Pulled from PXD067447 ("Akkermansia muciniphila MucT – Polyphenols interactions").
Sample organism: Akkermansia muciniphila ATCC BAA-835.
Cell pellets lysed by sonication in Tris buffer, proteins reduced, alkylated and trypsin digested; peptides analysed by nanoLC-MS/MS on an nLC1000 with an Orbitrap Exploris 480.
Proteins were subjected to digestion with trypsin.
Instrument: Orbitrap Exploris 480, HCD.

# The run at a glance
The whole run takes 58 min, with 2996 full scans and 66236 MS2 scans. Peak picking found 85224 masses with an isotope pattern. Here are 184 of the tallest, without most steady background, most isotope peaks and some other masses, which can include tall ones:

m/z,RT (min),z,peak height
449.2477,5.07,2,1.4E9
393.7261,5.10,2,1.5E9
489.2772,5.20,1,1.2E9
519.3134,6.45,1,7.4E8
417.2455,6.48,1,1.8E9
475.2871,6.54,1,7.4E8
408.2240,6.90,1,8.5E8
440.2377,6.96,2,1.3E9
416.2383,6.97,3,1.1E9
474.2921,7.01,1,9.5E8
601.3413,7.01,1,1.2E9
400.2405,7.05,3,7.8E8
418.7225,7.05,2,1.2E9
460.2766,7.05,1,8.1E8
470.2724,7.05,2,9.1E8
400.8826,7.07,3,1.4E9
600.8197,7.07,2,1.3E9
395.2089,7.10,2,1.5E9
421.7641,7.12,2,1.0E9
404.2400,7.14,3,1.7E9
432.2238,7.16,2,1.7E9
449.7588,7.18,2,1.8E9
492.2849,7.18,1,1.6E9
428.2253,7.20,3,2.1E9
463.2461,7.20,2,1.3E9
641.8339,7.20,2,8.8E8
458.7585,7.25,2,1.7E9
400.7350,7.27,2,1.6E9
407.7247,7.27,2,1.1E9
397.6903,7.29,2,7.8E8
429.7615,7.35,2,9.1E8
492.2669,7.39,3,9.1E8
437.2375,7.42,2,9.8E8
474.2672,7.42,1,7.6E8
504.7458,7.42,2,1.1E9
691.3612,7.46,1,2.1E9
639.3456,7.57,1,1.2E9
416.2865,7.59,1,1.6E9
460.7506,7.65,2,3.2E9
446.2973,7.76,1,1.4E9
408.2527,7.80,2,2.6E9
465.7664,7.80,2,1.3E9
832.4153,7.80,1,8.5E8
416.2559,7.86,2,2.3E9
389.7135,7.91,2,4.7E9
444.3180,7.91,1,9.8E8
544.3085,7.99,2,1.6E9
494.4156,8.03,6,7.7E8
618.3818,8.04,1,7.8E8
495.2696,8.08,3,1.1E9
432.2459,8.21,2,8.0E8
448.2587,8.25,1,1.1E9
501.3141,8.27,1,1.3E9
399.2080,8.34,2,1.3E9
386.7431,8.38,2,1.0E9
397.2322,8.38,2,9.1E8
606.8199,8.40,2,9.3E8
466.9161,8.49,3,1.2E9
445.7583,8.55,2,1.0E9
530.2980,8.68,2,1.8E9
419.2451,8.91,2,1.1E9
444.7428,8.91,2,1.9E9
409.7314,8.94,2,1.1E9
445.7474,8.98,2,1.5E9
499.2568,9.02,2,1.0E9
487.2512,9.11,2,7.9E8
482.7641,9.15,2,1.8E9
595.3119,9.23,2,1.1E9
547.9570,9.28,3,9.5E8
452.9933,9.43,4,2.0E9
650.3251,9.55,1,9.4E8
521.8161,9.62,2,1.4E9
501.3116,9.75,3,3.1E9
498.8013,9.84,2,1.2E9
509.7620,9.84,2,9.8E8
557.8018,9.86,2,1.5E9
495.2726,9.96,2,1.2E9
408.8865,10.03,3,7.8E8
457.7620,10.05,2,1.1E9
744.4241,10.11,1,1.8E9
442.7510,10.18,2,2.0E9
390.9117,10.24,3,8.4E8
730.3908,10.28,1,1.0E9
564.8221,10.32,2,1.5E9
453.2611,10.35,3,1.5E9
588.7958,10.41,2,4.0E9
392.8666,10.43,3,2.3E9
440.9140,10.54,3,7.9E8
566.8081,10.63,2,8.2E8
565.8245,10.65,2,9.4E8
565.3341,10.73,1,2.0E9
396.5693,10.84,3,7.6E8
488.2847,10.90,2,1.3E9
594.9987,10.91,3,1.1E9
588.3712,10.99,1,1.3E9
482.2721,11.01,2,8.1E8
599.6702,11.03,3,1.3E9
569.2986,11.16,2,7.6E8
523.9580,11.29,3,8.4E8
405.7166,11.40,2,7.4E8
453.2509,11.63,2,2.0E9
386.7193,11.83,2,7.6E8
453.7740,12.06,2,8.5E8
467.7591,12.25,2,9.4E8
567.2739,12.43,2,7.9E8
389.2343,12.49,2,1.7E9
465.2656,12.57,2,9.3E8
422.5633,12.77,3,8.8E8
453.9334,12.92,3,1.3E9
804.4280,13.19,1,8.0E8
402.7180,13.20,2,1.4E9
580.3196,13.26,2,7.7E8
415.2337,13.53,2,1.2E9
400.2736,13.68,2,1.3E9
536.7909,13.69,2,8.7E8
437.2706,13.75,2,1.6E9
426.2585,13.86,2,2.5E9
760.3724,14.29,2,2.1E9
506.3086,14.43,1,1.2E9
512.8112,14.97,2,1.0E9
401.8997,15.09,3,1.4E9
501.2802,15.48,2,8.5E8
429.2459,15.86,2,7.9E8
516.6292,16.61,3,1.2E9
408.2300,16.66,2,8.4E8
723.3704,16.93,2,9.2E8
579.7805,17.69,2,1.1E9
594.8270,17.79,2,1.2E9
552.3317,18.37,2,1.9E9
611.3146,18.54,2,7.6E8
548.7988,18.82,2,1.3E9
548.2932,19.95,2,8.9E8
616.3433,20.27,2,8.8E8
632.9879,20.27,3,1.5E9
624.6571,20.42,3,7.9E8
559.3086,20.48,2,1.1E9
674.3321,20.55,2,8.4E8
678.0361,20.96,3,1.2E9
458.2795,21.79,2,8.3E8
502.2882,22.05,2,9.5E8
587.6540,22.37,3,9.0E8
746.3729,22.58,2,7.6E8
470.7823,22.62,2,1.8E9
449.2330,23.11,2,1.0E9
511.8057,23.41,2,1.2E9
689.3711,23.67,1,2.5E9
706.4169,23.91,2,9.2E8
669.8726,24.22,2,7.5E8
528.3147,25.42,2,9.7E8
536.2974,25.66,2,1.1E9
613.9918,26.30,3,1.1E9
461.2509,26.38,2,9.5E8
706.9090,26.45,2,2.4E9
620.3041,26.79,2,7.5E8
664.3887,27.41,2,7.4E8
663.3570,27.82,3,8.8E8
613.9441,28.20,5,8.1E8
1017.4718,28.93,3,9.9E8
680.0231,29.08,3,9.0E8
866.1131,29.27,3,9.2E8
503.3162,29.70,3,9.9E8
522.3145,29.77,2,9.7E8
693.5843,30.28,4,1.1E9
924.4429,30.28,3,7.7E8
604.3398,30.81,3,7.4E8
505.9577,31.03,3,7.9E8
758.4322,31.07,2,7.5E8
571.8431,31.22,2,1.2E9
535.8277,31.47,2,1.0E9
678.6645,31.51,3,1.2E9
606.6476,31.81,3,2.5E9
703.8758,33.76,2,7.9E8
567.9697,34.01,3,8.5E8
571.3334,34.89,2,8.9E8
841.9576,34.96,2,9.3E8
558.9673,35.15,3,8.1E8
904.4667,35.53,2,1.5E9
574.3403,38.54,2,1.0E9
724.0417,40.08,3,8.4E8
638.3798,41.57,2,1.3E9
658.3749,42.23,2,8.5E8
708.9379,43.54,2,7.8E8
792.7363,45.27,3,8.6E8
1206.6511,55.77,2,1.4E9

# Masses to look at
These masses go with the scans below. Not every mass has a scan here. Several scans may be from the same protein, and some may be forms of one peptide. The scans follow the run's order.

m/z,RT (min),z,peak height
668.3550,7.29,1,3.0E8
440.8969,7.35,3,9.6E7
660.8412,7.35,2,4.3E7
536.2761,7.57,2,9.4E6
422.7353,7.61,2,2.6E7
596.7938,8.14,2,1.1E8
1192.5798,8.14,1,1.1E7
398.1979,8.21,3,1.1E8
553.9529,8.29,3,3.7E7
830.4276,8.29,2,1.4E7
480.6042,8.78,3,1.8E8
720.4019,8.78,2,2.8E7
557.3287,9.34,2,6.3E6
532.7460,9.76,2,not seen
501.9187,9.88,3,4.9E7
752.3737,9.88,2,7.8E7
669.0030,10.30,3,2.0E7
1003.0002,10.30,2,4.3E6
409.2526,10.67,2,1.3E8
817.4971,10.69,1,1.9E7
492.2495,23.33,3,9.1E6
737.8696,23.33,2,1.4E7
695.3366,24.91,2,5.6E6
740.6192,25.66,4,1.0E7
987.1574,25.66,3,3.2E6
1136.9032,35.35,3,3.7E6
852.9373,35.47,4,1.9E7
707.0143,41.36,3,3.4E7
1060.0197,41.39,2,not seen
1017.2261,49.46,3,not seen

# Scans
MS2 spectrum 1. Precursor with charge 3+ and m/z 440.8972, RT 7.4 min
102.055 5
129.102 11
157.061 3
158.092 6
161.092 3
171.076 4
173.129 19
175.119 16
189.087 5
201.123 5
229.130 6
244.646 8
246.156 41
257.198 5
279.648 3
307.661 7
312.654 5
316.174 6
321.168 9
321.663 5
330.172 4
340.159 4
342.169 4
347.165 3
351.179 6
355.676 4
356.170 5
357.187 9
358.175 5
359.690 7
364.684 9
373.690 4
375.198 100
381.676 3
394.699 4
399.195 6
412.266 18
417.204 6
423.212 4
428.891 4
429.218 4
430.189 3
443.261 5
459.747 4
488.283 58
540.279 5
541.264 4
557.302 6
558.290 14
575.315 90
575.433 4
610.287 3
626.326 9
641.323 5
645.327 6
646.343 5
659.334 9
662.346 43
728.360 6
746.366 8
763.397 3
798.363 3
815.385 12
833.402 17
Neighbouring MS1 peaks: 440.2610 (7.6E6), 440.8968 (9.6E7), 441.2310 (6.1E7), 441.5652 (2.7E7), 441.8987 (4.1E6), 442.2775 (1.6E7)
Peaks accounted for: 175.119 y1 | 246.156 y2 | 375.198 y3 | 488.283 y4 | 244.646 y4++ | 575.315 y5 | 662.346 y6 | 763.397 y7 | 257.198 b2 | 129.102 b2++ | 443.261 b4 | 558.290 b5 | 279.648 b5++ | 659.334 b6 | 330.172 b6++ | 746.366 b7 | 373.690 b7++ | 833.402 b8 | 417.204 b8++ | 158.092 y1-NH3 | 229.130 y2-NH3 | 357.187 y3-H2O | 358.175 y3-NH3 | 557.302 y5-H2O | 645.327 y6-NH3 | 540.279 b5-H2O | 541.264 b5-NH3 | 641.323 b6-H2O | 321.168 b6-H2O++ | 321.663 b6-NH3++ | 728.360 b7-H2O | 364.684 b7-H2O++ | 815.385 b8-H2O | 161.092 int. TS-CO | 171.076 int. TS-H2O | 173.129 int. SI-CO | 189.087 int. TS | 201.123 int. SI | 102.055 imm. E
Candidate sequences:
1. KKGEDTSSIEAR | 0.99
Source protein: Serine--tRNA ligase (serS, B2UPP6)

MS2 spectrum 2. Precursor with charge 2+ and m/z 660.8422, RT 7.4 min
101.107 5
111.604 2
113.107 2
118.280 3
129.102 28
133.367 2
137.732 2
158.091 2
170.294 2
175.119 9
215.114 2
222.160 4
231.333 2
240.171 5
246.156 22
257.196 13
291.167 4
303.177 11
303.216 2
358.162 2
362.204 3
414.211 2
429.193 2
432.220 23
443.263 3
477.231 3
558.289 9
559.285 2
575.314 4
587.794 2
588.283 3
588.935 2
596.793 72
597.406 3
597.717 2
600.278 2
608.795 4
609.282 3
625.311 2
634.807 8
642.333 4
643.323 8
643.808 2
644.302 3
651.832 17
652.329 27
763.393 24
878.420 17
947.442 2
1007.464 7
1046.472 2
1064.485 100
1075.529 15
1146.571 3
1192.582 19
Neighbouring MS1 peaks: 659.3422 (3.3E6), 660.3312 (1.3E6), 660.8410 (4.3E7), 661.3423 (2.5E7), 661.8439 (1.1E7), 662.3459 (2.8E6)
The same neutral mass as scan 1, at another charge and at about the same time. The peaks in common include that scan's b2, b4, b5, y1, y2, y5 and y7.
Peaks accounted for: 175.119 y1 | 246.156 y2 | 575.314 y5 | 763.393 y7 | 878.420 y8 | 1007.464 y9 | 1064.485 y10 | 1192.582 y11 | 596.793 y11++ | 257.196 b2 | 443.263 b4 | 558.289 b5 | 1075.529 b10 | 1146.571 b11 | 158.091 y1-NH3 | 1046.472 y10-H2O | 587.794 y11-H2O++ | 588.283 y11-NH3++ | 240.171 b2-NH3 | 101.107 a1 | 651.832 prec-H2O++ | 652.329 prec-NH3++
Candidate sequences:
1. KKGEDTSSIEAR | 0.99
Source protein: Serine--tRNA ligase (serS, B2UPP6)

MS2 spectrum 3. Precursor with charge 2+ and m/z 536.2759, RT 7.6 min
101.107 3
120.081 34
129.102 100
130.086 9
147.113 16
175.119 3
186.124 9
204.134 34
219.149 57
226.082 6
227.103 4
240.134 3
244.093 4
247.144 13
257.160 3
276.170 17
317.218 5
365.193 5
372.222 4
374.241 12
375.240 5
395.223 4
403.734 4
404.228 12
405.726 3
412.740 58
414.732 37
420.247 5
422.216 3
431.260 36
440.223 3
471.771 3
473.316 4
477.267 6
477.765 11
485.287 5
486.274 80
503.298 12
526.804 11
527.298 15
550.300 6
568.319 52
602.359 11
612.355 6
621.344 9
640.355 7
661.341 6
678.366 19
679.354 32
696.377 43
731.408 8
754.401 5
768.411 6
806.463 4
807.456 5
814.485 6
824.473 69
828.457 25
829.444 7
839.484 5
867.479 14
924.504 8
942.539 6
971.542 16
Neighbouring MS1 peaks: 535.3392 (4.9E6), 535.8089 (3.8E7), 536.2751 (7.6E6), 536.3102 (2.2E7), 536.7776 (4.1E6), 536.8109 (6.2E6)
Peaks accounted for: 175.119 y1 | 473.316 y4 | 602.359 y5 | 731.408 y6 | 828.457 y7 | 414.732 y7++ | 244.093 b2 | 405.726 y7-H2O++ | 226.082 b2-H2O | 101.107 imm. K
Candidate sequences:
1. ENPEEVKAR | 0.90
Source protein: Serine--tRNA ligase (serS, B2UPP6)
Further peaks fit a co-eluting peptide: VFKQHGGIGK (2+, m/z 535.81): 147.113 y1 | 204.134 y2 | 247.144 b2 | 317.218 y3 | 374.241 y4 | 375.240 b3 | 431.260 y5 | 503.298 b4 | 568.319 y6 | 640.355 b5 | 696.377 y7 | 754.401 b7 | 824.473 y8 | 867.479 b8 | 924.504 b9 | 971.542 y9

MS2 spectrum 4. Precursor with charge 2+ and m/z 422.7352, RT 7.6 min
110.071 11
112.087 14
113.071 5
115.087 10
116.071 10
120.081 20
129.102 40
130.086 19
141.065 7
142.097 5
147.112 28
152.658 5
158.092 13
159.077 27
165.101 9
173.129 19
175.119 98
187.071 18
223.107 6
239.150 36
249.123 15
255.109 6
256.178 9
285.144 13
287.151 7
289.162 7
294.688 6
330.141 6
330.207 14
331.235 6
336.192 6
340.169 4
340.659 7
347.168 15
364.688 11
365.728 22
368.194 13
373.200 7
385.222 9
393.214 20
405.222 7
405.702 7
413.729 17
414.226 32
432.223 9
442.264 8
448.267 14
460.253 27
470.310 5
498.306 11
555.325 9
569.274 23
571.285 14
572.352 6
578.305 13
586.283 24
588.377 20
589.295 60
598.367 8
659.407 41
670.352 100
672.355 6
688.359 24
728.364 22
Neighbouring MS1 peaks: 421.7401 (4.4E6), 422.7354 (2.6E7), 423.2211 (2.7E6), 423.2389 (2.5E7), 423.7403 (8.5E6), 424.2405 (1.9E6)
Peaks accounted for: 175.119 y1 | 347.168 y3 | 460.253 y4 | 589.295 y5 | 373.200 y6++ | 256.178 b2 | 385.222 b3 | 498.306 b4 | 555.325 b5 | 670.352 b6 | 158.092 y1-NH3 | 330.141 y3-NH3 | 571.285 y5-H2O | 728.364 y6-NH3 | 364.688 y6-NH3++ | 239.150 b2-NH3 | 368.194 b3-NH3 | 470.310 a4 | 413.729 prec-H2O++ | 414.226 prec-NH3++ | 112.087 imm. R-NH3
Candidate sequences:
1. VREIGDR | 0.99
Source protein: Serine--tRNA ligase (serS, B2UPP6)

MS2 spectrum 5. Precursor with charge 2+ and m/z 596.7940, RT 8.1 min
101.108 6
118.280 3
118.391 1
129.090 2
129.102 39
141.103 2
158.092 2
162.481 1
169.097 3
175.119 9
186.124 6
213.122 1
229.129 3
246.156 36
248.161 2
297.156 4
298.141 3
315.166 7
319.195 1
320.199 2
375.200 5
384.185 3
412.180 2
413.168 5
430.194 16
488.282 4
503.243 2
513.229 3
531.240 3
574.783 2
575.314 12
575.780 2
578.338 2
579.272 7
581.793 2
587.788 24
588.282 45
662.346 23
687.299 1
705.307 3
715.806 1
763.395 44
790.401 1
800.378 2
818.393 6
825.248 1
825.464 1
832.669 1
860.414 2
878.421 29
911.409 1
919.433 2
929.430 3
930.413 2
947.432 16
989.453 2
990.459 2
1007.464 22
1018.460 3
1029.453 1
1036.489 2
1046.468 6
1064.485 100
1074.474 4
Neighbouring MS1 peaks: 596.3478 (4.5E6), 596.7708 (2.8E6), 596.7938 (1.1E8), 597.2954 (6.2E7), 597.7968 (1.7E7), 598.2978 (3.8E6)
Relative to scan 1, the neutral mass is about 128.10 Da lighter. Shared peaks include that scan's y1, y2, y3, y4, y5, y6 and y7. Shifted by that mass: scan 1's b4 to 315.166 (b3 here), b5 to 430.194 (b4 here), b6 to 531.240 (b5 here), b8 to 705.307 (b7 here).
Peaks accounted for: 175.119 y1 | 246.156 y2 | 375.200 y3 | 488.282 y4 | 575.314 y5 | 662.346 y6 | 763.395 y7 | 878.421 y8 | 1007.464 y9 | 1064.485 y10 | 186.124 b2 | 315.166 b3 | 430.194 b4 | 531.240 b5 | 705.307 b7 | 818.393 b8 | 947.432 b9 | 1018.460 b10 | 158.092 y1-NH3 | 229.129 y2-NH3 | 860.414 y8-H2O | 989.453 y9-H2O | 1046.468 y10-H2O | 169.097 b2-NH3 | 297.156 b3-H2O | 298.141 b3-NH3 | 412.180 b4-H2O | 413.168 b4-NH3 | 513.229 b5-H2O | 687.299 b7-H2O | 800.378 b8-H2O | 929.430 b9-H2O | 930.413 b9-NH3 | 101.108 a1 | 503.243 a5 | 919.433 a9 | 587.788 prec-H2O++ | 588.282 prec-NH3++ | 990.459 y9-H2O 13C
Candidate sequences:
1. KGEDTSSIEAR | 0.99
Source protein: Serine--tRNA ligase (serS, B2UPP6)

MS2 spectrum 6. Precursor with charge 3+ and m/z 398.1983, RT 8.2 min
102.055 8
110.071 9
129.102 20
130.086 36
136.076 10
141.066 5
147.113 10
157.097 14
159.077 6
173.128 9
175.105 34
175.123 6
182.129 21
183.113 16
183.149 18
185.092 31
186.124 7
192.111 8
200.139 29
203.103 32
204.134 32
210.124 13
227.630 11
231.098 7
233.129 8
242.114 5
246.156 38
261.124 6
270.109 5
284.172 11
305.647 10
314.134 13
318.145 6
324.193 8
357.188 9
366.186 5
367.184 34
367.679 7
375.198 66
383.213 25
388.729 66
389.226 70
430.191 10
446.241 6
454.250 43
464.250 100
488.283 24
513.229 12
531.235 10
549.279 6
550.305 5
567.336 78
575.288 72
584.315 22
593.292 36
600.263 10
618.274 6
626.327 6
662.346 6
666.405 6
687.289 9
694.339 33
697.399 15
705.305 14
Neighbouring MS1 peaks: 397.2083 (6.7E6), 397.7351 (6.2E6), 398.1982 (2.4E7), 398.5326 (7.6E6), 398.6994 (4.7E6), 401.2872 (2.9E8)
The same neutral mass as scan 5, in a different charge state and at about the same time. Shared peaks include scan 5's b2, b4, b5, b7, y2, y3, y4 and y6.
Peaks accounted for: 246.156 y2 | 375.198 y3 | 488.283 y4 | 662.346 y6 | 186.124 b2 | 430.191 b4 | 531.235 b5 | 618.274 b6 | 705.305 b7 | 357.188 y3-H2O | 513.229 b5-H2O | 600.263 b6-H2O | 687.289 b7-H2O | 102.055 imm. E
Candidate sequences:
1. KGEDTSSIEAR | 0.99
Source protein: Serine--tRNA ligase (serS, B2UPP6)

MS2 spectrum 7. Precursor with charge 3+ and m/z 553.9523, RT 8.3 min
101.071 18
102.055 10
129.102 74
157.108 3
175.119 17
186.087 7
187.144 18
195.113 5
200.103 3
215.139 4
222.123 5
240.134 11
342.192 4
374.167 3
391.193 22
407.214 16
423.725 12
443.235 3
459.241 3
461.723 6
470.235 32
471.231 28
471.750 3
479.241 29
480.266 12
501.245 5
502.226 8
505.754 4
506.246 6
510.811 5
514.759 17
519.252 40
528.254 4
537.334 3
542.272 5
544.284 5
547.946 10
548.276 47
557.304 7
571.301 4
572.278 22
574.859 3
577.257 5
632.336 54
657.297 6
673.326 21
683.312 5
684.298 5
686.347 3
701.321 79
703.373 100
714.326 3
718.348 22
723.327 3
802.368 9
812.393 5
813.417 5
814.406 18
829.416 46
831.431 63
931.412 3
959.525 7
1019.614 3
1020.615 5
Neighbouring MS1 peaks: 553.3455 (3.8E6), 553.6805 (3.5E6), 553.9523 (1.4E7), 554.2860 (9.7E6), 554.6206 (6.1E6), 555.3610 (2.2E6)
Peaks accounted for: 175.119 y1 | 391.193 y3 | 519.252 y4 | 632.336 y5 | 703.373 y6 | 831.431 y7 | 959.525 y8 | 480.266 y8++ | 342.192 b3 | 471.231 b4 | 572.278 b5 | 701.321 b6 | 829.416 b7 | 479.241 b8++ | 514.759 b9++ | 571.301 b10++ | 157.108 y1-H2O | 374.167 y3-NH3 | 501.245 y4-H2O | 502.226 y4-NH3 | 686.347 y6-NH3 | 813.417 y7-H2O | 814.406 y7-NH3 | 407.214 y7-H2O++ | 471.750 y8-NH3++ | 683.312 b6-H2O | 684.298 b6-NH3 | 812.393 b7-NH3 | 470.235 b8-H2O++ | 505.754 b9-H2O++ | 506.246 b9-NH3++ | 443.235 a4 | 544.284 a5 | 673.326 a6 | 547.946 prec-H2O+++ | 548.276 prec-NH3+++ | 186.087 int. NA | 200.103 int. QA | 101.071 imm. Q | 102.055 imm. E
Candidate sequences:
1. RNAETEKQALQSER | 0.99
Source protein: Serine--tRNA ligase (serS, B2UPP6)

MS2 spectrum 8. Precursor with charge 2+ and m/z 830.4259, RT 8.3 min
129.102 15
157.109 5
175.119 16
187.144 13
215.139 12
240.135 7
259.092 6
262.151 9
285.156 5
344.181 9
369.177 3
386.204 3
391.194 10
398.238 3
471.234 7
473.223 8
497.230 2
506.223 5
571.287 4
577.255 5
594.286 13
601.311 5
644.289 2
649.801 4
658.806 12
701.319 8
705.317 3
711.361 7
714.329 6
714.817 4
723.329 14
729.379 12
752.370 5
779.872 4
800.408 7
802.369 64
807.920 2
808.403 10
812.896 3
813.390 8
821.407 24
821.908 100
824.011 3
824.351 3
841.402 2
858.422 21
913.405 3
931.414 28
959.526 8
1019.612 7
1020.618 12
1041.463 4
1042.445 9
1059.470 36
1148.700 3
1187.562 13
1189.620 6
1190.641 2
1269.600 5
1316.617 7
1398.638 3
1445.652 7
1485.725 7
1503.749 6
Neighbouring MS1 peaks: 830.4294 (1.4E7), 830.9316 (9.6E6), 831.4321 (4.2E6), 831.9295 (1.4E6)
Same neutral mass as scan 7, at another charge and at about the same time. Shared peaks include that scan's b4, b6, y1, y3 and y8.
Peaks accounted for: 175.119 y1 | 391.194 y3 | 959.526 y8 | 1189.620 y10 | 1503.749 y13 | 752.370 y13++ | 471.234 b4 | 701.319 b6 | 1485.725 b13 | 157.109 y1-H2O | 821.407 prec-H2O++ | 821.908 prec-NH3++ | 386.204 int. EKQ
Candidate sequences:
1. RNAETEKQALQSER | 0.90
Source protein: Serine--tRNA ligase (serS, B2UPP6)
Further peaks fit a co-eluting peptide: TLEEKQEPQADESR (2+, m/z 830.39): 215.139 b2 | 262.151 y2 | 344.181 b3 | 473.223 b4 | 506.223 y4 | 577.255 y5 | 705.317 y6 | 729.379 b6 | 802.369 y7 | 858.422 b7 | 931.414 y8 | 1059.470 y9 | 1187.562 y10 | 1269.600 b11 | 1398.638 b12 | 1445.652 y12

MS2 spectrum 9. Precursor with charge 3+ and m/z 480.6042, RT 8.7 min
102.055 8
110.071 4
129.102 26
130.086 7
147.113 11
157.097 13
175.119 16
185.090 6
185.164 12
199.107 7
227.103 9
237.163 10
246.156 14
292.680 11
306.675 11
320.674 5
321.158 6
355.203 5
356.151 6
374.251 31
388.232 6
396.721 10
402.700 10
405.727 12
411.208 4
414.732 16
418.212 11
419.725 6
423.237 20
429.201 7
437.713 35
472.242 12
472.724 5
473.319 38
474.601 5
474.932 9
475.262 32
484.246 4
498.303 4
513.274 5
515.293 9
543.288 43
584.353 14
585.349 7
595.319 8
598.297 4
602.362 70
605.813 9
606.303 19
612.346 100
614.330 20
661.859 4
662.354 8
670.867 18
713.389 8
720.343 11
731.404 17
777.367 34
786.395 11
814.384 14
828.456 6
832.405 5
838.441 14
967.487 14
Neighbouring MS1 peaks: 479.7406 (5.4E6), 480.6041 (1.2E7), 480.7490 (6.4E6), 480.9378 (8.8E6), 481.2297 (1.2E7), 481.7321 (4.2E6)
Compared with scan 3, this peptide measures about 368.25 Da heavier. Shared peaks include scan 3's y1, y4, y5, y6, y7 and y7++. Moved by the same mass: scan 3's b2 to 612.346 (b5 here).
Peaks accounted for: 175.119 y1 | 246.156 y2 | 374.251 y3 | 473.319 y4 | 237.163 y4++ | 602.362 y5 | 731.404 y6 | 828.456 y7 | 414.732 y7++ | 614.330 y10++ | 670.867 y11++ | 498.303 b4 | 612.346 b5 | 306.675 b5++ | 355.203 b6++ | 838.441 b7 | 419.725 b7++ | 967.487 b8 | 484.246 b8++ | 584.353 y5-H2O | 292.680 y5-H2O++ | 713.389 y6-H2O | 405.727 y7-H2O++ | 605.813 y10-NH3++ | 661.859 y11-H2O++ | 662.354 y11-NH3++ | 595.319 b5-NH3 | 411.208 b7-NH3++ | 185.164 a2 | 474.601 prec-H2O+++ | 474.932 prec-NH3+++ | 199.107 int. PE-CO | 227.103 int. PE | 513.274 int. IREN | 102.055 imm. E
Candidate sequences:
1. VIRENPEEVKAR | 0.99
Source protein: Serine--tRNA ligase (serS, B2UPP6)
Further peaks fit a co-eluting peptide: SPGNMSAAAR (2+, m/z 481.23): 185.090 b2 | 388.232 y4 | 475.262 y5 | 606.303 y6 | 720.343 y7 | 777.367 y8

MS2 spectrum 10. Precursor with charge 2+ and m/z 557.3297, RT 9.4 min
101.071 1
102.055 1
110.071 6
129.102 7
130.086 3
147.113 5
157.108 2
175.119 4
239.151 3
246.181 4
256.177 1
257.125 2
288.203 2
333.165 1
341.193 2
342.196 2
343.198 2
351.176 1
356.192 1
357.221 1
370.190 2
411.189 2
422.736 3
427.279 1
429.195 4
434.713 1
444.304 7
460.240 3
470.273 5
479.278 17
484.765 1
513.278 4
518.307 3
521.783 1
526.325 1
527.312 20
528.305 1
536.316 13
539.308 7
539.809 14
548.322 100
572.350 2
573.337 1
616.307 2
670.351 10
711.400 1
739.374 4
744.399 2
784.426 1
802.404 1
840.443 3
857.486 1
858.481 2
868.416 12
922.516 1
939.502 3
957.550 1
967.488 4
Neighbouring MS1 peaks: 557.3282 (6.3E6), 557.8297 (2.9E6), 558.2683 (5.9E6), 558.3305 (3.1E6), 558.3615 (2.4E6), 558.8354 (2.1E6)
Compared with scan 4, the neutral mass is about 269.19 Da heavier. Shared peaks include scan 4's b2, b6 and y1. Moved by the same mass: scan 4's y5 to 858.481 (y7 here).
Peaks accounted for: 175.119 y1 | 288.203 y2 | 444.304 y3 | 858.481 y7 | 256.177 b2 | 670.351 b6 | 470.273 b8++ | 157.108 y1-H2O | 427.279 y3-NH3 | 239.151 b2-NH3 | 922.516 b8-NH3 | 357.221 a3 | 548.322 prec-H2O++ | 102.055 imm. E
Candidate sequences:
1. VREIGDRIR | 0.99
Source protein: Serine--tRNA ligase (serS, B2UPP6)

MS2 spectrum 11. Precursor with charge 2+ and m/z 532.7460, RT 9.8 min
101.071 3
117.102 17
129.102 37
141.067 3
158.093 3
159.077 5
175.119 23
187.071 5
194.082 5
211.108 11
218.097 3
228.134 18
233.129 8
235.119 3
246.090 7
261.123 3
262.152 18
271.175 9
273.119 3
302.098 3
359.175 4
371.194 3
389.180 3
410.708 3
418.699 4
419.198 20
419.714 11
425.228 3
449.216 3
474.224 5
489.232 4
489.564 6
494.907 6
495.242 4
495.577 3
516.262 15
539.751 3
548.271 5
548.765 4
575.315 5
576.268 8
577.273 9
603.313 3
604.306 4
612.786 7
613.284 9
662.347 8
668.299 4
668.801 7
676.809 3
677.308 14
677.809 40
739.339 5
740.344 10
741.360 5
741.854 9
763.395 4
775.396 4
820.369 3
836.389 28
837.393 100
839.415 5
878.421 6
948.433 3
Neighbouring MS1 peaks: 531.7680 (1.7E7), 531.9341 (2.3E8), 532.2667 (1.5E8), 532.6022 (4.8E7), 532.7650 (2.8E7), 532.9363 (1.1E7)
Against scan 5, this peptide measures about 128.10 Da lighter. The peaks in common include scan 5's y1, y5, y6, y7 and y8. Shifted by that mass: scan 5's b3 to 187.071 (b2 here), b4 to 302.098 (b3 here).
Peaks accounted for: 175.119 y1 | 575.315 y5 | 662.347 y6 | 763.395 y7 | 878.421 y8 | 187.071 b2 | 302.098 b3 | 158.093 y1-NH3 | 159.077 a2
Candidate sequences:
1. GEDTSSIEAR | 0.90
Source protein: Serine--tRNA ligase (serS, B2UPP6)

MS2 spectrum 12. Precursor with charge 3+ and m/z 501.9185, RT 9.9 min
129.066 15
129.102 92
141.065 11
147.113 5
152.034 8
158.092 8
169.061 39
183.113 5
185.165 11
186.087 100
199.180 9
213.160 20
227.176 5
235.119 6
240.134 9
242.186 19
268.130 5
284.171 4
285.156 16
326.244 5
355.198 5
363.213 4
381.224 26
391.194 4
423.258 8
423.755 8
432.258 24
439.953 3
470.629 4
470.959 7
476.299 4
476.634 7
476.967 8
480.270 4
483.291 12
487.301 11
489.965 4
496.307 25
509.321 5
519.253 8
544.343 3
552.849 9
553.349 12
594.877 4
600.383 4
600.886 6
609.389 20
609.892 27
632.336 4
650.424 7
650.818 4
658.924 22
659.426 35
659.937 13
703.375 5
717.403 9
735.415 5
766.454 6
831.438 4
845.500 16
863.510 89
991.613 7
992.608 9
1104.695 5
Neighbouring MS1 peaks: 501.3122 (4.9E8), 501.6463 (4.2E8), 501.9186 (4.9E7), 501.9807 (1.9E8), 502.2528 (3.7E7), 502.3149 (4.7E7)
Compared with scan 7, this peptide measures about 156.10 Da lighter. Recurring here: that scan's y3, y4, y5, y6, y7 and y8++. Shifted by that mass: scan 7's b3 to 186.087 (b2 here).
Peaks accounted for: 391.194 y3 | 519.253 y4 | 632.336 y5 | 703.375 y6 | 831.438 y7 | 480.270 y8++ | 186.087 b2 | 169.061 b2-NH3 | 158.092 a2
Candidate sequences:
1. NAETEKQALQSER | 0.99
Source protein: Serine--tRNA ligase (serS, B2UPP6)
Further peaks fit a co-eluting peptide: GQVIIKPGTVKPHK (3+, m/z 501.31): 147.113 y1 | 284.171 y2 | 285.156 b3 | 381.224 y3 | 509.321 y4 | 766.454 y7 | 863.510 y8 | 991.613 y9 | 1104.695 y10

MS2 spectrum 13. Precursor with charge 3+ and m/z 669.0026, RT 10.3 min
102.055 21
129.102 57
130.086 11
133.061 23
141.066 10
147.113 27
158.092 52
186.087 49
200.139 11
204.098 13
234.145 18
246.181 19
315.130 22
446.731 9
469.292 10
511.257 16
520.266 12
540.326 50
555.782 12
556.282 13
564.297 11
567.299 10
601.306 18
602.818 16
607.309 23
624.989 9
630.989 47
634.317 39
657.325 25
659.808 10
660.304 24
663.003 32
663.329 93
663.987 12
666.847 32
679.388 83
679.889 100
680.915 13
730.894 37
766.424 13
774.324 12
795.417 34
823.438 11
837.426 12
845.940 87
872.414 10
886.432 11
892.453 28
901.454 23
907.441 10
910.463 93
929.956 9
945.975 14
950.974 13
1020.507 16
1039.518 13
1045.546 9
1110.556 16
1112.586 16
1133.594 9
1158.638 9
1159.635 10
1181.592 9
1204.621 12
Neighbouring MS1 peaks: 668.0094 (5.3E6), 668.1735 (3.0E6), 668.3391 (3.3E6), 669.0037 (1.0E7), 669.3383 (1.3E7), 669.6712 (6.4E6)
Compared with scan 12, this peptide measures about 501.25 Da heavier. Recurring here: that scan's b2. Moved by the same mass, divided by the ion's charge: scan 12's y3 to 892.453 (y8 here), y4 to 1020.507 (y9 here), y5 to 1133.594 (y10 here), y6 to 1204.621 (y11 here), y8++ to 730.894 (y13++ here).
Peaks accounted for: 147.113 y1 | 234.145 y2 | 892.453 y8 | 446.731 y8++ | 1020.507 y9 | 1133.594 y10 | 567.299 y10++ | 1204.621 y11 | 602.818 y11++ | 666.847 y12++ | 730.894 y13++ | 795.417 y14++ | 845.940 y15++ | 564.297 y15+++ | 910.463 y16++ | 607.309 y16+++ | 945.975 y17++ | 630.989 y17+++ | 186.087 b2 | 315.130 b3 | 872.414 b8 | 886.432 b16++ | 929.956 b17++ | 129.102 y1-H2O | 130.086 y1-NH3 | 837.426 y15-NH3++ | 901.454 y16-H2O++ | 158.092 a2 | 663.003 prec-H2O+++ | 663.329 prec-NH3+++ | 102.055 imm. E
Candidate sequences:
1. NAETEKQALQSERNATSK | 0.99
Source protein: Serine--tRNA ligase (serS, B2UPP6)

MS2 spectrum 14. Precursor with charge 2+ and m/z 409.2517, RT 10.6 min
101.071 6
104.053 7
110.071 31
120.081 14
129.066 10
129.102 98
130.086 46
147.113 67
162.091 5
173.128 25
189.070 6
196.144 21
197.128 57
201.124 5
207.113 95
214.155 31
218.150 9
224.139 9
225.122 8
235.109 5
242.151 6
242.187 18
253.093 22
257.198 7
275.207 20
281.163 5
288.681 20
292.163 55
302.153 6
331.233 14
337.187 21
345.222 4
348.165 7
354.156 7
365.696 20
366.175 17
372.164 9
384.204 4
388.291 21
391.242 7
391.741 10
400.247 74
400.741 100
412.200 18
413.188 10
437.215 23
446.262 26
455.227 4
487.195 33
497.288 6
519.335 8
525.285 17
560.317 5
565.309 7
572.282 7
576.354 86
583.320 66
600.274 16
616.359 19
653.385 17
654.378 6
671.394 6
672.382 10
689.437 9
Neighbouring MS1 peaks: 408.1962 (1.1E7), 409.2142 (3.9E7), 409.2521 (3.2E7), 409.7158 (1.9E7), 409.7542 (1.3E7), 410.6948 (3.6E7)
Peaks accounted for: 147.113 y1 | 275.207 y2 | 388.291 y3 | 519.335 y4 | 576.354 y5 | 288.681 y5++ | 689.437 y6 | 345.222 y6++ | 242.151 b2 | 671.394 b6 | 129.102 y1-H2O | 130.086 y1-NH3 | 257.198 y2-H2O | 224.139 b2-H2O | 225.122 b2-NH3 | 281.163 b3-H2O | 412.200 b4-H2O | 413.188 b4-NH3 | 525.285 b5-H2O | 653.385 b6-H2O | 101.071 a1 | 214.155 a2 | 400.247 prec-H2O++ | 400.741 prec-NH3++ | 189.070 int. GM | 242.187 int. LK | 302.153 int. IGM | 104.053 imm. M
Candidate sequences:
1. QIGMLKK | 0.99
Source protein: Serine--tRNA ligase (serS, B2UPP6)
Further peaks fit a co-eluting peptide: SFHDLAK (2+, m/z 409.21): 218.150 y2 | 235.109 b2 | 331.233 y3 | 372.164 b3 | 446.262 y4 | 487.195 b4 | 583.320 y5 | 600.274 b5

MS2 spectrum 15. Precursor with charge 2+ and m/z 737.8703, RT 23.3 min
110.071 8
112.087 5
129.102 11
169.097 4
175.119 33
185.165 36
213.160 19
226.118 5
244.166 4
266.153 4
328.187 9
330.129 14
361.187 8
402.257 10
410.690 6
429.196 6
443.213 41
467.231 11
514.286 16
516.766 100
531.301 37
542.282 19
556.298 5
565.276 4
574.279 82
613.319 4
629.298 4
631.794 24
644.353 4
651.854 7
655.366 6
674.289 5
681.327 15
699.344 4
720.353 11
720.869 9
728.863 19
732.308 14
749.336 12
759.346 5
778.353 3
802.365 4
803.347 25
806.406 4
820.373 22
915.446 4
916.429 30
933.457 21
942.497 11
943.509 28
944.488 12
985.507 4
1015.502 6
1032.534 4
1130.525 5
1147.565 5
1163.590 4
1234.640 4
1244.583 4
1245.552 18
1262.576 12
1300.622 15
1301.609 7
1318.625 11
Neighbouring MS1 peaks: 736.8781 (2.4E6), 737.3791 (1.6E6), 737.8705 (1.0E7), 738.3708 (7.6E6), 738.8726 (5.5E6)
Peaks accounted for: 175.119 y1 | 402.257 y3 | 531.301 y4 | 749.336 y6 | 820.373 y7 | 410.690 y7++ | 933.457 y8 | 467.231 y8++ | 1032.534 y9 | 516.766 y9++ | 574.279 y10++ | 1262.576 y11 | 631.794 y11++ | 681.327 y12++ | 213.160 b2 | 328.187 b3 | 443.213 b4 | 542.282 b5 | 655.366 b6 | 1300.622 b12 | 629.298 y5-NH3 | 732.308 y6-NH3 | 802.365 y7-H2O | 803.347 y7-NH3 | 915.446 y8-H2O | 916.429 y8-NH3 | 1015.502 y9-NH3 | 1130.525 y10-NH3 | 565.276 y10-H2O++ | 1245.552 y11-NH3 | 185.165 a2 | 514.286 a5 | 728.863 prec-H2O++ | 330.129 int. VDD | 429.196 int. VDDV | 112.087 imm. R-NH3
Candidate sequences:
1. LVDDVLACDEARR | 0.99
Source protein: Serine--tRNA ligase (serS, B2UPP6)

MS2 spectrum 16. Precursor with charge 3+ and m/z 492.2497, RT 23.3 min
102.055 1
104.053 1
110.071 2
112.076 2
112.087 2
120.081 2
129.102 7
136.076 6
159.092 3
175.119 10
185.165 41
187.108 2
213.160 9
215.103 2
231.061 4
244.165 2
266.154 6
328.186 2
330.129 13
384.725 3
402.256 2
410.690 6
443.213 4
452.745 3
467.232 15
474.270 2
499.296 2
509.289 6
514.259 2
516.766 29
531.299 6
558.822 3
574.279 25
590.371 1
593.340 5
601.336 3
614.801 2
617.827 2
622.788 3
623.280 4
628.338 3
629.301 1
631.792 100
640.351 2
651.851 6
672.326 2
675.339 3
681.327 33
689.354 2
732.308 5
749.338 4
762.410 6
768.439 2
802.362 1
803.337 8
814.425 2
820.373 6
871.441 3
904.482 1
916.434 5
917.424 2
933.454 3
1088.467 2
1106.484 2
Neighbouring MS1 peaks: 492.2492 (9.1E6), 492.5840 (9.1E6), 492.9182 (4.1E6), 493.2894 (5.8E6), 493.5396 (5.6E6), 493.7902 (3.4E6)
The same neutral mass as scan 15, in a different charge state and at about the same time. Shared peaks include scan 15's y7, y7++, y8, y8++, y9++, y10++, y11++ and y12++.
Peaks accounted for: 175.119 y1 | 402.256 y3 | 531.299 y4 | 266.154 y4++ | 749.338 y6 | 820.373 y7 | 410.690 y7++ | 933.454 y8 | 467.232 y8++ | 516.766 y9++ | 574.279 y10++ | 631.792 y11++ | 681.327 y12++ | 213.160 b2 | 328.186 b3 | 443.213 b4 | 629.301 y5-NH3 | 732.308 y6-NH3 | 802.362 y7-H2O | 916.434 y8-NH3 | 622.788 y11-H2O++ | 623.280 y11-NH3++ | 672.326 y12-H2O++ | 185.165 a2 | 187.108 int. VD-CO | 215.103 int. VD | 231.061 int. DD | 330.129 int. VDD | 102.055 imm. E | 112.087 imm. R-NH3
Candidate sequences:
1. LVDDVLACDEARR | 0.99
Source protein: Serine--tRNA ligase (serS, B2UPP6)

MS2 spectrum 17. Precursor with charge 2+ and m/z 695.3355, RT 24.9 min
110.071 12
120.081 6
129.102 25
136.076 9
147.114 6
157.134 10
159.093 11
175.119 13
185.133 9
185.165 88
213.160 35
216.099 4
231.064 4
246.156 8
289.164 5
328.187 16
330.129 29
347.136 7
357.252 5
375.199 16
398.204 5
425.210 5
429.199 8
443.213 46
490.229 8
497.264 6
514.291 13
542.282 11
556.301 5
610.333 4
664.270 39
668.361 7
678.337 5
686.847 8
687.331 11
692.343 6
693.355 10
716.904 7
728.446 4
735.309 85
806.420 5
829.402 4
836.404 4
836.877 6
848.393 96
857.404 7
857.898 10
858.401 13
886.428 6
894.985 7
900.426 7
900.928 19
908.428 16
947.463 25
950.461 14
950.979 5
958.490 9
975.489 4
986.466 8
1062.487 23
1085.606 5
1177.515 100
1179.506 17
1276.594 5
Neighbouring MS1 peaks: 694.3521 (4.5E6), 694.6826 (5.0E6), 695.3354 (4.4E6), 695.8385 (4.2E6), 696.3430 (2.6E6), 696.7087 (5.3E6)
Against scan 15, the neutral mass is about 85.07 Da lighter. Shared peaks include that scan's b2, b3, b4, b5 and y1. Moved by the same mass: scan 15's y6 to 664.270 (y5 here), y7 to 735.309 (y6 here), y8 to 848.393 (y7 here), y9 to 947.463 (y8 here), y11 to 1177.515 (y10 here).
Peaks accounted for: 175.119 y1 | 246.156 y2 | 375.199 y3 | 490.229 y4 | 664.270 y5 | 735.309 y6 | 848.393 y7 | 947.463 y8 | 1062.487 y9 | 1177.515 y10 | 1276.594 y11 | 213.160 b2 | 328.187 b3 | 443.213 b4 | 542.282 b5 | 185.165 a2 | 514.291 a5 | 330.129 int. VDD | 429.199 int. VDDV
Candidate sequences:
1. LVDDVLAC[+71.0371]DEAR | 0.75
Source protein: Serine--tRNA ligase (serS, B2UPP6), if the peptide is right

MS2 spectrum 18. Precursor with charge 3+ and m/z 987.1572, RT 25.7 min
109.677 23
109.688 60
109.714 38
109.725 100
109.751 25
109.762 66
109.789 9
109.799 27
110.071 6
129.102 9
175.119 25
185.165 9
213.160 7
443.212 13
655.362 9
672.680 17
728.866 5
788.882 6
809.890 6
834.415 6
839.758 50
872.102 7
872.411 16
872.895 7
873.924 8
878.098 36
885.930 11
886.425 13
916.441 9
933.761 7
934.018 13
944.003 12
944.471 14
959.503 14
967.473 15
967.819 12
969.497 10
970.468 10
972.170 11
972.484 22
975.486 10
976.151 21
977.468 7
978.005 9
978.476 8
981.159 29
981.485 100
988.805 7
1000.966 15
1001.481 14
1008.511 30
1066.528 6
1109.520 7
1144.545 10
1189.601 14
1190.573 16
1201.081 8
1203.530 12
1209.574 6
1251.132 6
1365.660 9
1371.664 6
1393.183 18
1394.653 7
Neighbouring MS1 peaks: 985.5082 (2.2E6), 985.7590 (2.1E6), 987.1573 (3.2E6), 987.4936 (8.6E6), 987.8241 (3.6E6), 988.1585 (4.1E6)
Relative to scan 16, the neutral mass is about 1484.72 Da heavier. Shared peaks include scan 16's b2, b4 and y1. Shifted by that mass, divided by the ion's charge: scan 16's y4++ to 1008.511 (y17++ here), y8++ to 1209.574 (y21++ here).
Peaks accounted for: 175.119 y1 | 1189.601 y10 | 944.003 y16++ | 1008.511 y17++ | 1209.574 y21++ | 878.098 y23+++ | 916.441 y24+++ | 213.160 b2 | 443.212 b4 | 655.362 b6 | 728.866 b13++ | 885.930 b16++ | 1000.966 b18++ | 1393.183 b25++ | 1371.664 y12-H2O | 1144.545 y20-NH3++ | 1201.081 y21-NH3++ | 1365.660 y24-NH3++ | 185.165 a2 | 981.159 prec-H2O+++ | 981.485 prec-NH3+++ | 886.425 b16++ 13C
Candidate sequences:
1. LVDDVLACDEARRNAETEKQALQSER | 0.90
Source protein: Serine--tRNA ligase (serS, B2UPP6)

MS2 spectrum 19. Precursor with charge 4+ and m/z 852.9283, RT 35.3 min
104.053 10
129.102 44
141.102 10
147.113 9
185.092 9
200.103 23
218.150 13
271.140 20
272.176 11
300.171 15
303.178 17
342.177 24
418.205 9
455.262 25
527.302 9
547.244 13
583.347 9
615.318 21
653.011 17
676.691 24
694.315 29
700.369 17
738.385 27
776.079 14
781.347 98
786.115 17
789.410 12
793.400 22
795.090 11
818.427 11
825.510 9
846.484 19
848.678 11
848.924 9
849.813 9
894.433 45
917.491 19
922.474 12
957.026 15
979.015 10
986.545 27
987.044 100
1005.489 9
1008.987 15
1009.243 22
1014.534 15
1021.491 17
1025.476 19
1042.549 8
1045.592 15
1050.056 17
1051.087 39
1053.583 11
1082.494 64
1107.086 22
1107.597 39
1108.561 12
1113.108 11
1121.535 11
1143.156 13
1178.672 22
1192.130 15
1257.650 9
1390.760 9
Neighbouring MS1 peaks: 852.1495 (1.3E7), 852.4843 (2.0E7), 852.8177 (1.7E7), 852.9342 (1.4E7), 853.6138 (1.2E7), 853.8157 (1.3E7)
Peaks accounted for: 303.178 y3 | 418.205 y4 | 547.244 y5 | 694.315 y6 | 781.347 y7 | 894.433 y8 | 1025.476 y9 | 1082.494 y10 | 300.171 b2 | 922.474 b16++ | 615.318 b16+++ | 979.015 b17++ | 653.011 b17+++ | 1014.534 b18++ | 676.691 b18+++ | 1050.056 b19++ | 700.369 b19+++ | 1107.086 b20++ | 738.385 b20+++ | 776.079 b21+++ | 1192.130 b22++ | 795.090 b22+++ | 1257.650 b23++ | 272.176 a2 | 104.053 imm. M | 1107.597 b20++ 13C
Candidate sequences:
1. LWGEKPAIENPKDHVELAANLGMISFEDGAR isolated at M+1 | 0.85
Source protein: Serine--tRNA ligase (serS, B2UPP6)

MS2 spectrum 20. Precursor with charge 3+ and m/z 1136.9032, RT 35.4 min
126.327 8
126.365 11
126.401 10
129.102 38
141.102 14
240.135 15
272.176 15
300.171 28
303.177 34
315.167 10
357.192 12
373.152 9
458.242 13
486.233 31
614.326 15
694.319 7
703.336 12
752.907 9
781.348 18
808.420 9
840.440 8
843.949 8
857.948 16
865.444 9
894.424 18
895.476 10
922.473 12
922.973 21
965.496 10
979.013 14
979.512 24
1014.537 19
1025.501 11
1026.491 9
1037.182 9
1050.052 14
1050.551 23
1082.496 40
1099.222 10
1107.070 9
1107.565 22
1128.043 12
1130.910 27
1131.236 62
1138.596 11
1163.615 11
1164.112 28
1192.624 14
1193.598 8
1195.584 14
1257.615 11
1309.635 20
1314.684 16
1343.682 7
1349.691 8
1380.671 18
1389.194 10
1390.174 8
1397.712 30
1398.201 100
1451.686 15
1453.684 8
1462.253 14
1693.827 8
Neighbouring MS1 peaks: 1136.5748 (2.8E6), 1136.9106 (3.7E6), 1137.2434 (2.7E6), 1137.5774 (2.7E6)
Peaks accounted for: 303.177 y3 | 694.319 y6 | 781.348 y7 | 894.424 y8 | 1082.496 y10 | 1195.584 y11 | 1309.635 y12 | 1380.671 y13 | 1451.686 y14 | 1693.827 y16 | 965.496 y18++ | 1397.712 y26++ | 300.171 b2 | 357.192 b3 | 486.233 b4 | 614.326 b5 | 1138.596 b10 | 808.420 b14++ | 857.948 b15++ | 922.473 b16++ | 979.013 b17++ | 1014.537 b18++ | 1050.052 b19++ | 1107.070 b20++ | 1163.615 b21++ | 1389.194 y26-NH3++ | 272.176 a2 | 458.242 a4 | 1130.910 prec-NH3+++ | 315.167 int. GEK | 373.152 int. WGE | 922.973 b16++ 13C | 979.512 b17++ 13C | 1050.551 b19++ 13C | 1107.565 b20++ 13C | 1131.236 prec-NH3+++ 13C | 1164.112 b21++ 13C
Candidate sequences:
1. LWGEKPAIENPKDHVELAANLGMISFEDGAR isolated at M+1 | 0.35
2. LWGEKPAIENPKDHVELAAN[+0.9840]LGMISFEDGAR | 0.05
Source protein: Serine--tRNA ligase (serS, B2UPP6), if the peptide is right

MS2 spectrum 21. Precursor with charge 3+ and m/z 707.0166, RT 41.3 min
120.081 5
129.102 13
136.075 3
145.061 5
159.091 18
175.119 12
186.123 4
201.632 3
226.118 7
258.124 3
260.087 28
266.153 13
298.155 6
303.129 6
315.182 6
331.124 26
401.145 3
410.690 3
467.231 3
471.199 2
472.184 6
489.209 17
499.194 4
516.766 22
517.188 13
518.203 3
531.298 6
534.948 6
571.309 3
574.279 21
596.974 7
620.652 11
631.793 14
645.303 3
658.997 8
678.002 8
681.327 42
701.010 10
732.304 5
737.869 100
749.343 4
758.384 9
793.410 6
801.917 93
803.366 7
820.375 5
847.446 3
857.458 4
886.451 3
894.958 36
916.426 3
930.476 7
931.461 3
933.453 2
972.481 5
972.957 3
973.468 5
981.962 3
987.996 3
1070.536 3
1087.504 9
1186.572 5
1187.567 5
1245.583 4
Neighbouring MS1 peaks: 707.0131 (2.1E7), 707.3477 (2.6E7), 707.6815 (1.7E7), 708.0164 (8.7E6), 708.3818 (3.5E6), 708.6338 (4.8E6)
Compared with scan 16, this peptide measures about 644.30 Da heavier. Recurring here: that scan's y7, y7++, y8, y8++, y9++, y10++, y11++ and y12++. Shifted by that mass: that scan's b2 to 857.458 (b8 here), b3 to 972.481 (b9 here), b4 to 1087.504 (b10 here).
Peaks accounted for: 175.119 y1 | 201.632 y3++ | 531.298 y4 | 266.153 y4++ | 820.375 y7 | 410.690 y7++ | 933.453 y8 | 467.231 y8++ | 516.766 y9++ | 574.279 y10++ | 631.793 y11++ | 681.327 y12++ | 737.869 y13++ | 801.917 y14++ | 894.958 y15++ | 930.476 y16++ | 620.652 y16+++ | 987.996 y17++ | 658.997 y17+++ | 678.002 y18+++ | 145.061 b2 | 260.087 b3 | 331.124 b4 | 645.303 b6 | 758.384 b7 | 857.458 b8 | 972.481 b9 | 1087.504 b10 | 1186.572 b11 | 972.957 b18++ | 732.304 y6-NH3 | 916.426 y8-NH3 | 793.410 y14-NH3++ | 499.194 b5-H2O | 303.129 a4 | 701.010 prec-H2O+++ | 258.124 int. AW | 315.182 int. WK | 159.091 imm. W | 973.468 b18++ 13C | 1187.567 b11 13C
Candidate sequences:
1. SGDAWKLVDDVLACDEARR | 0.99
Source protein: Serine--tRNA ligase (serS, B2UPP6)

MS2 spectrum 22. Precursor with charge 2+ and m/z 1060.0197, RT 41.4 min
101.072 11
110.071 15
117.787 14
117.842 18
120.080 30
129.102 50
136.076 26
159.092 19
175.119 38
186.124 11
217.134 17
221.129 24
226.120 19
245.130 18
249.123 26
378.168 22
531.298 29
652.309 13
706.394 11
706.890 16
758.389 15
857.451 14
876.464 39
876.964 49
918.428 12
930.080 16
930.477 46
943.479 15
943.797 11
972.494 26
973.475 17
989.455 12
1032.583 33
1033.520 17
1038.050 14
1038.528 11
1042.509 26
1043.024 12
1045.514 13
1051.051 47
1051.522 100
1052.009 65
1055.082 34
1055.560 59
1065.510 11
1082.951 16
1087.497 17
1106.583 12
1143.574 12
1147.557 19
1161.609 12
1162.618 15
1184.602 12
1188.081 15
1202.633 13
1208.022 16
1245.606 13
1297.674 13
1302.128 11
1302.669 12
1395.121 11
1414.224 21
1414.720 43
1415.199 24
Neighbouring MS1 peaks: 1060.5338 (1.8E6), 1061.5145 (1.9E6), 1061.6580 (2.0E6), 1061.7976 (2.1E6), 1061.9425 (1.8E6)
Same neutral mass as scan 21, at another charge and at about the same time. The peaks in common include that scan's b7, b8, b9, b10, y1, y4 and y16++.
Peaks accounted for: 175.119 y1 | 531.298 y4 | 1147.557 y10 | 930.477 y16++ | 758.389 b7 | 857.451 b8 | 972.494 b9 | 1087.497 b10 | 1051.522 prec-NH3++ | 159.092 imm. W
Candidate sequences:
1. SGDAWKLVDDVLACDEARR | 0.90
Source protein: Serine--tRNA ligase (serS, B2UPP6)

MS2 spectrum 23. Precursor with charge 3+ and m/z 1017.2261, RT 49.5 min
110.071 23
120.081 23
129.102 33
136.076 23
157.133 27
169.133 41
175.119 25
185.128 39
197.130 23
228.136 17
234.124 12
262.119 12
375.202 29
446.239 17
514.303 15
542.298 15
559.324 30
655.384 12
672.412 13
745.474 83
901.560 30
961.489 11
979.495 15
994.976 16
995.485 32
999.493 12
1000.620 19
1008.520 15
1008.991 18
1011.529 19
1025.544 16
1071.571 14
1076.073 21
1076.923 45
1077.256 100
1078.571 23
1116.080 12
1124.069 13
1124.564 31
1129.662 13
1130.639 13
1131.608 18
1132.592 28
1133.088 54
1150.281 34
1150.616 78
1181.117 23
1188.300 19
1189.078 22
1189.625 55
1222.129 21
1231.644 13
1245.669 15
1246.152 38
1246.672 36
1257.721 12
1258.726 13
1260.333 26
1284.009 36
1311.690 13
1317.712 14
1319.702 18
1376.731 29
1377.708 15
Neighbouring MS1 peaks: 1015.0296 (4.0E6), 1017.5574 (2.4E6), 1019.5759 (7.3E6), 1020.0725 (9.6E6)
Peaks accounted for: 175.119 y1 | 745.474 y6 | 901.560 y8 | 1000.620 y9 | 1129.662 y10 | 1257.721 y11 | 961.489 y17++ | 1025.544 y18++ | 1076.073 y19++ | 1133.088 y20++ | 1189.625 y21++ | 1246.152 y22++ | 1319.702 y23++ | 1376.731 y24++ | 185.128 b2 | 559.324 b5 | 672.412 b6 | 1124.069 y20-H2O++ | 1124.564 y20-NH3++ | 1181.117 y21-NH3++ | 542.298 b5-NH3 | 655.384 b6-NH3 | 157.133 a2 | 1011.529 prec-NH3+++ | 169.133 int. VP-CO | 197.130 int. VP | 228.136 int. IN | 234.124 int. NF-CO | 262.119 int. NF | 375.202 int. INF | 120.081 imm. F | 136.076 imm. Y | 1258.726 y11 13C
Candidate sequences:
1. ALINFLLNTQTVEN[+0.9840]GYQEVGVPFVVKR | 0.65
2. ALINFLLNTQTVENGYQ[+0.9840]EVGVPFVVKR | 0.10
Source protein: Serine--tRNA ligase (serS, B2UPP6), if the peptide is right

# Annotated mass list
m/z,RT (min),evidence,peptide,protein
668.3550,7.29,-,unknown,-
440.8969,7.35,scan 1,KKGEDTSSIEAR,serS
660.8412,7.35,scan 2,KKGEDTSSIEAR,serS
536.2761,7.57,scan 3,ENPEEVKAR,serS
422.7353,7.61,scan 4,VREIGDR,serS
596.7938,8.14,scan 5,KGEDTSSIEAR,serS
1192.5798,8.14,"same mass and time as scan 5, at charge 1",KGEDTSSIEAR,serS
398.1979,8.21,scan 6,KGEDTSSIEAR,serS
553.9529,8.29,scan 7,RNAETEKQALQSER,serS
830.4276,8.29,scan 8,RNAETEKQALQSER,serS
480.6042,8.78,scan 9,VIRENPEEVKAR,serS
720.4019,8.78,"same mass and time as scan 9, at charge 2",VIRENPEEVKAR,serS
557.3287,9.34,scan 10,VREIGDRIR,serS
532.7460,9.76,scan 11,GEDTSSIEAR,serS
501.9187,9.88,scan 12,NAETEKQALQSER,serS
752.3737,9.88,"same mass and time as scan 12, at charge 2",NAETEKQALQSER,serS
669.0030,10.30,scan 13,NAETEKQALQSERNATSK,serS
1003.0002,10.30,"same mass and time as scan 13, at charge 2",NAETEKQALQSERNATSK,serS
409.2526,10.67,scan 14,QIGMLKK,serS
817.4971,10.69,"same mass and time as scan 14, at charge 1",QIGMLKK,serS
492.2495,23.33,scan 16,LVDDVLACDEARR,serS
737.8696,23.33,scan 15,LVDDVLACDEARR,serS
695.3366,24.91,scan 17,LVDDVLAC[+71.0371]DEAR (uncertain),"serS, if the peptide is right"
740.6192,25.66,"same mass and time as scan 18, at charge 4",LVDDVLACDEARRNAETEKQALQSER,serS
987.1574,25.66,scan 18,LVDDVLACDEARRNAETEKQALQSER,serS
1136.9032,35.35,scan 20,LWGEKPAIENPKDHVELAANLGMISFEDGAR isolated at M+1 (only a guess),"serS, if the peptide is right"
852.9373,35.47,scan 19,LWGEKPAIENPKDHVELAANLGMISFEDGAR isolated at M+1,serS
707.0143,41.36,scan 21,SGDAWKLVDDVLACDEARR,serS
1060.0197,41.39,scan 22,SGDAWKLVDDVLACDEARR,serS
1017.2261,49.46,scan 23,ALINFLLNTQTVEN[+0.9840]GYQEVGVPFVVKR (uncertain),"serS, if the peptide is right"

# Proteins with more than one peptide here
- Scans 1, 2, 3, 4, 5, 6, 7, 8, 9, 10, 11, 12, 13, 14, 15, 16, 18, 19, 21 and 22: 15 peptides of Serine--tRNA ligase (serS, B2UPP6). These scans cover residues 6-17, 22-85 and 127-157 of its 426 residues. Scans 17, 20 and 23 may belong here too.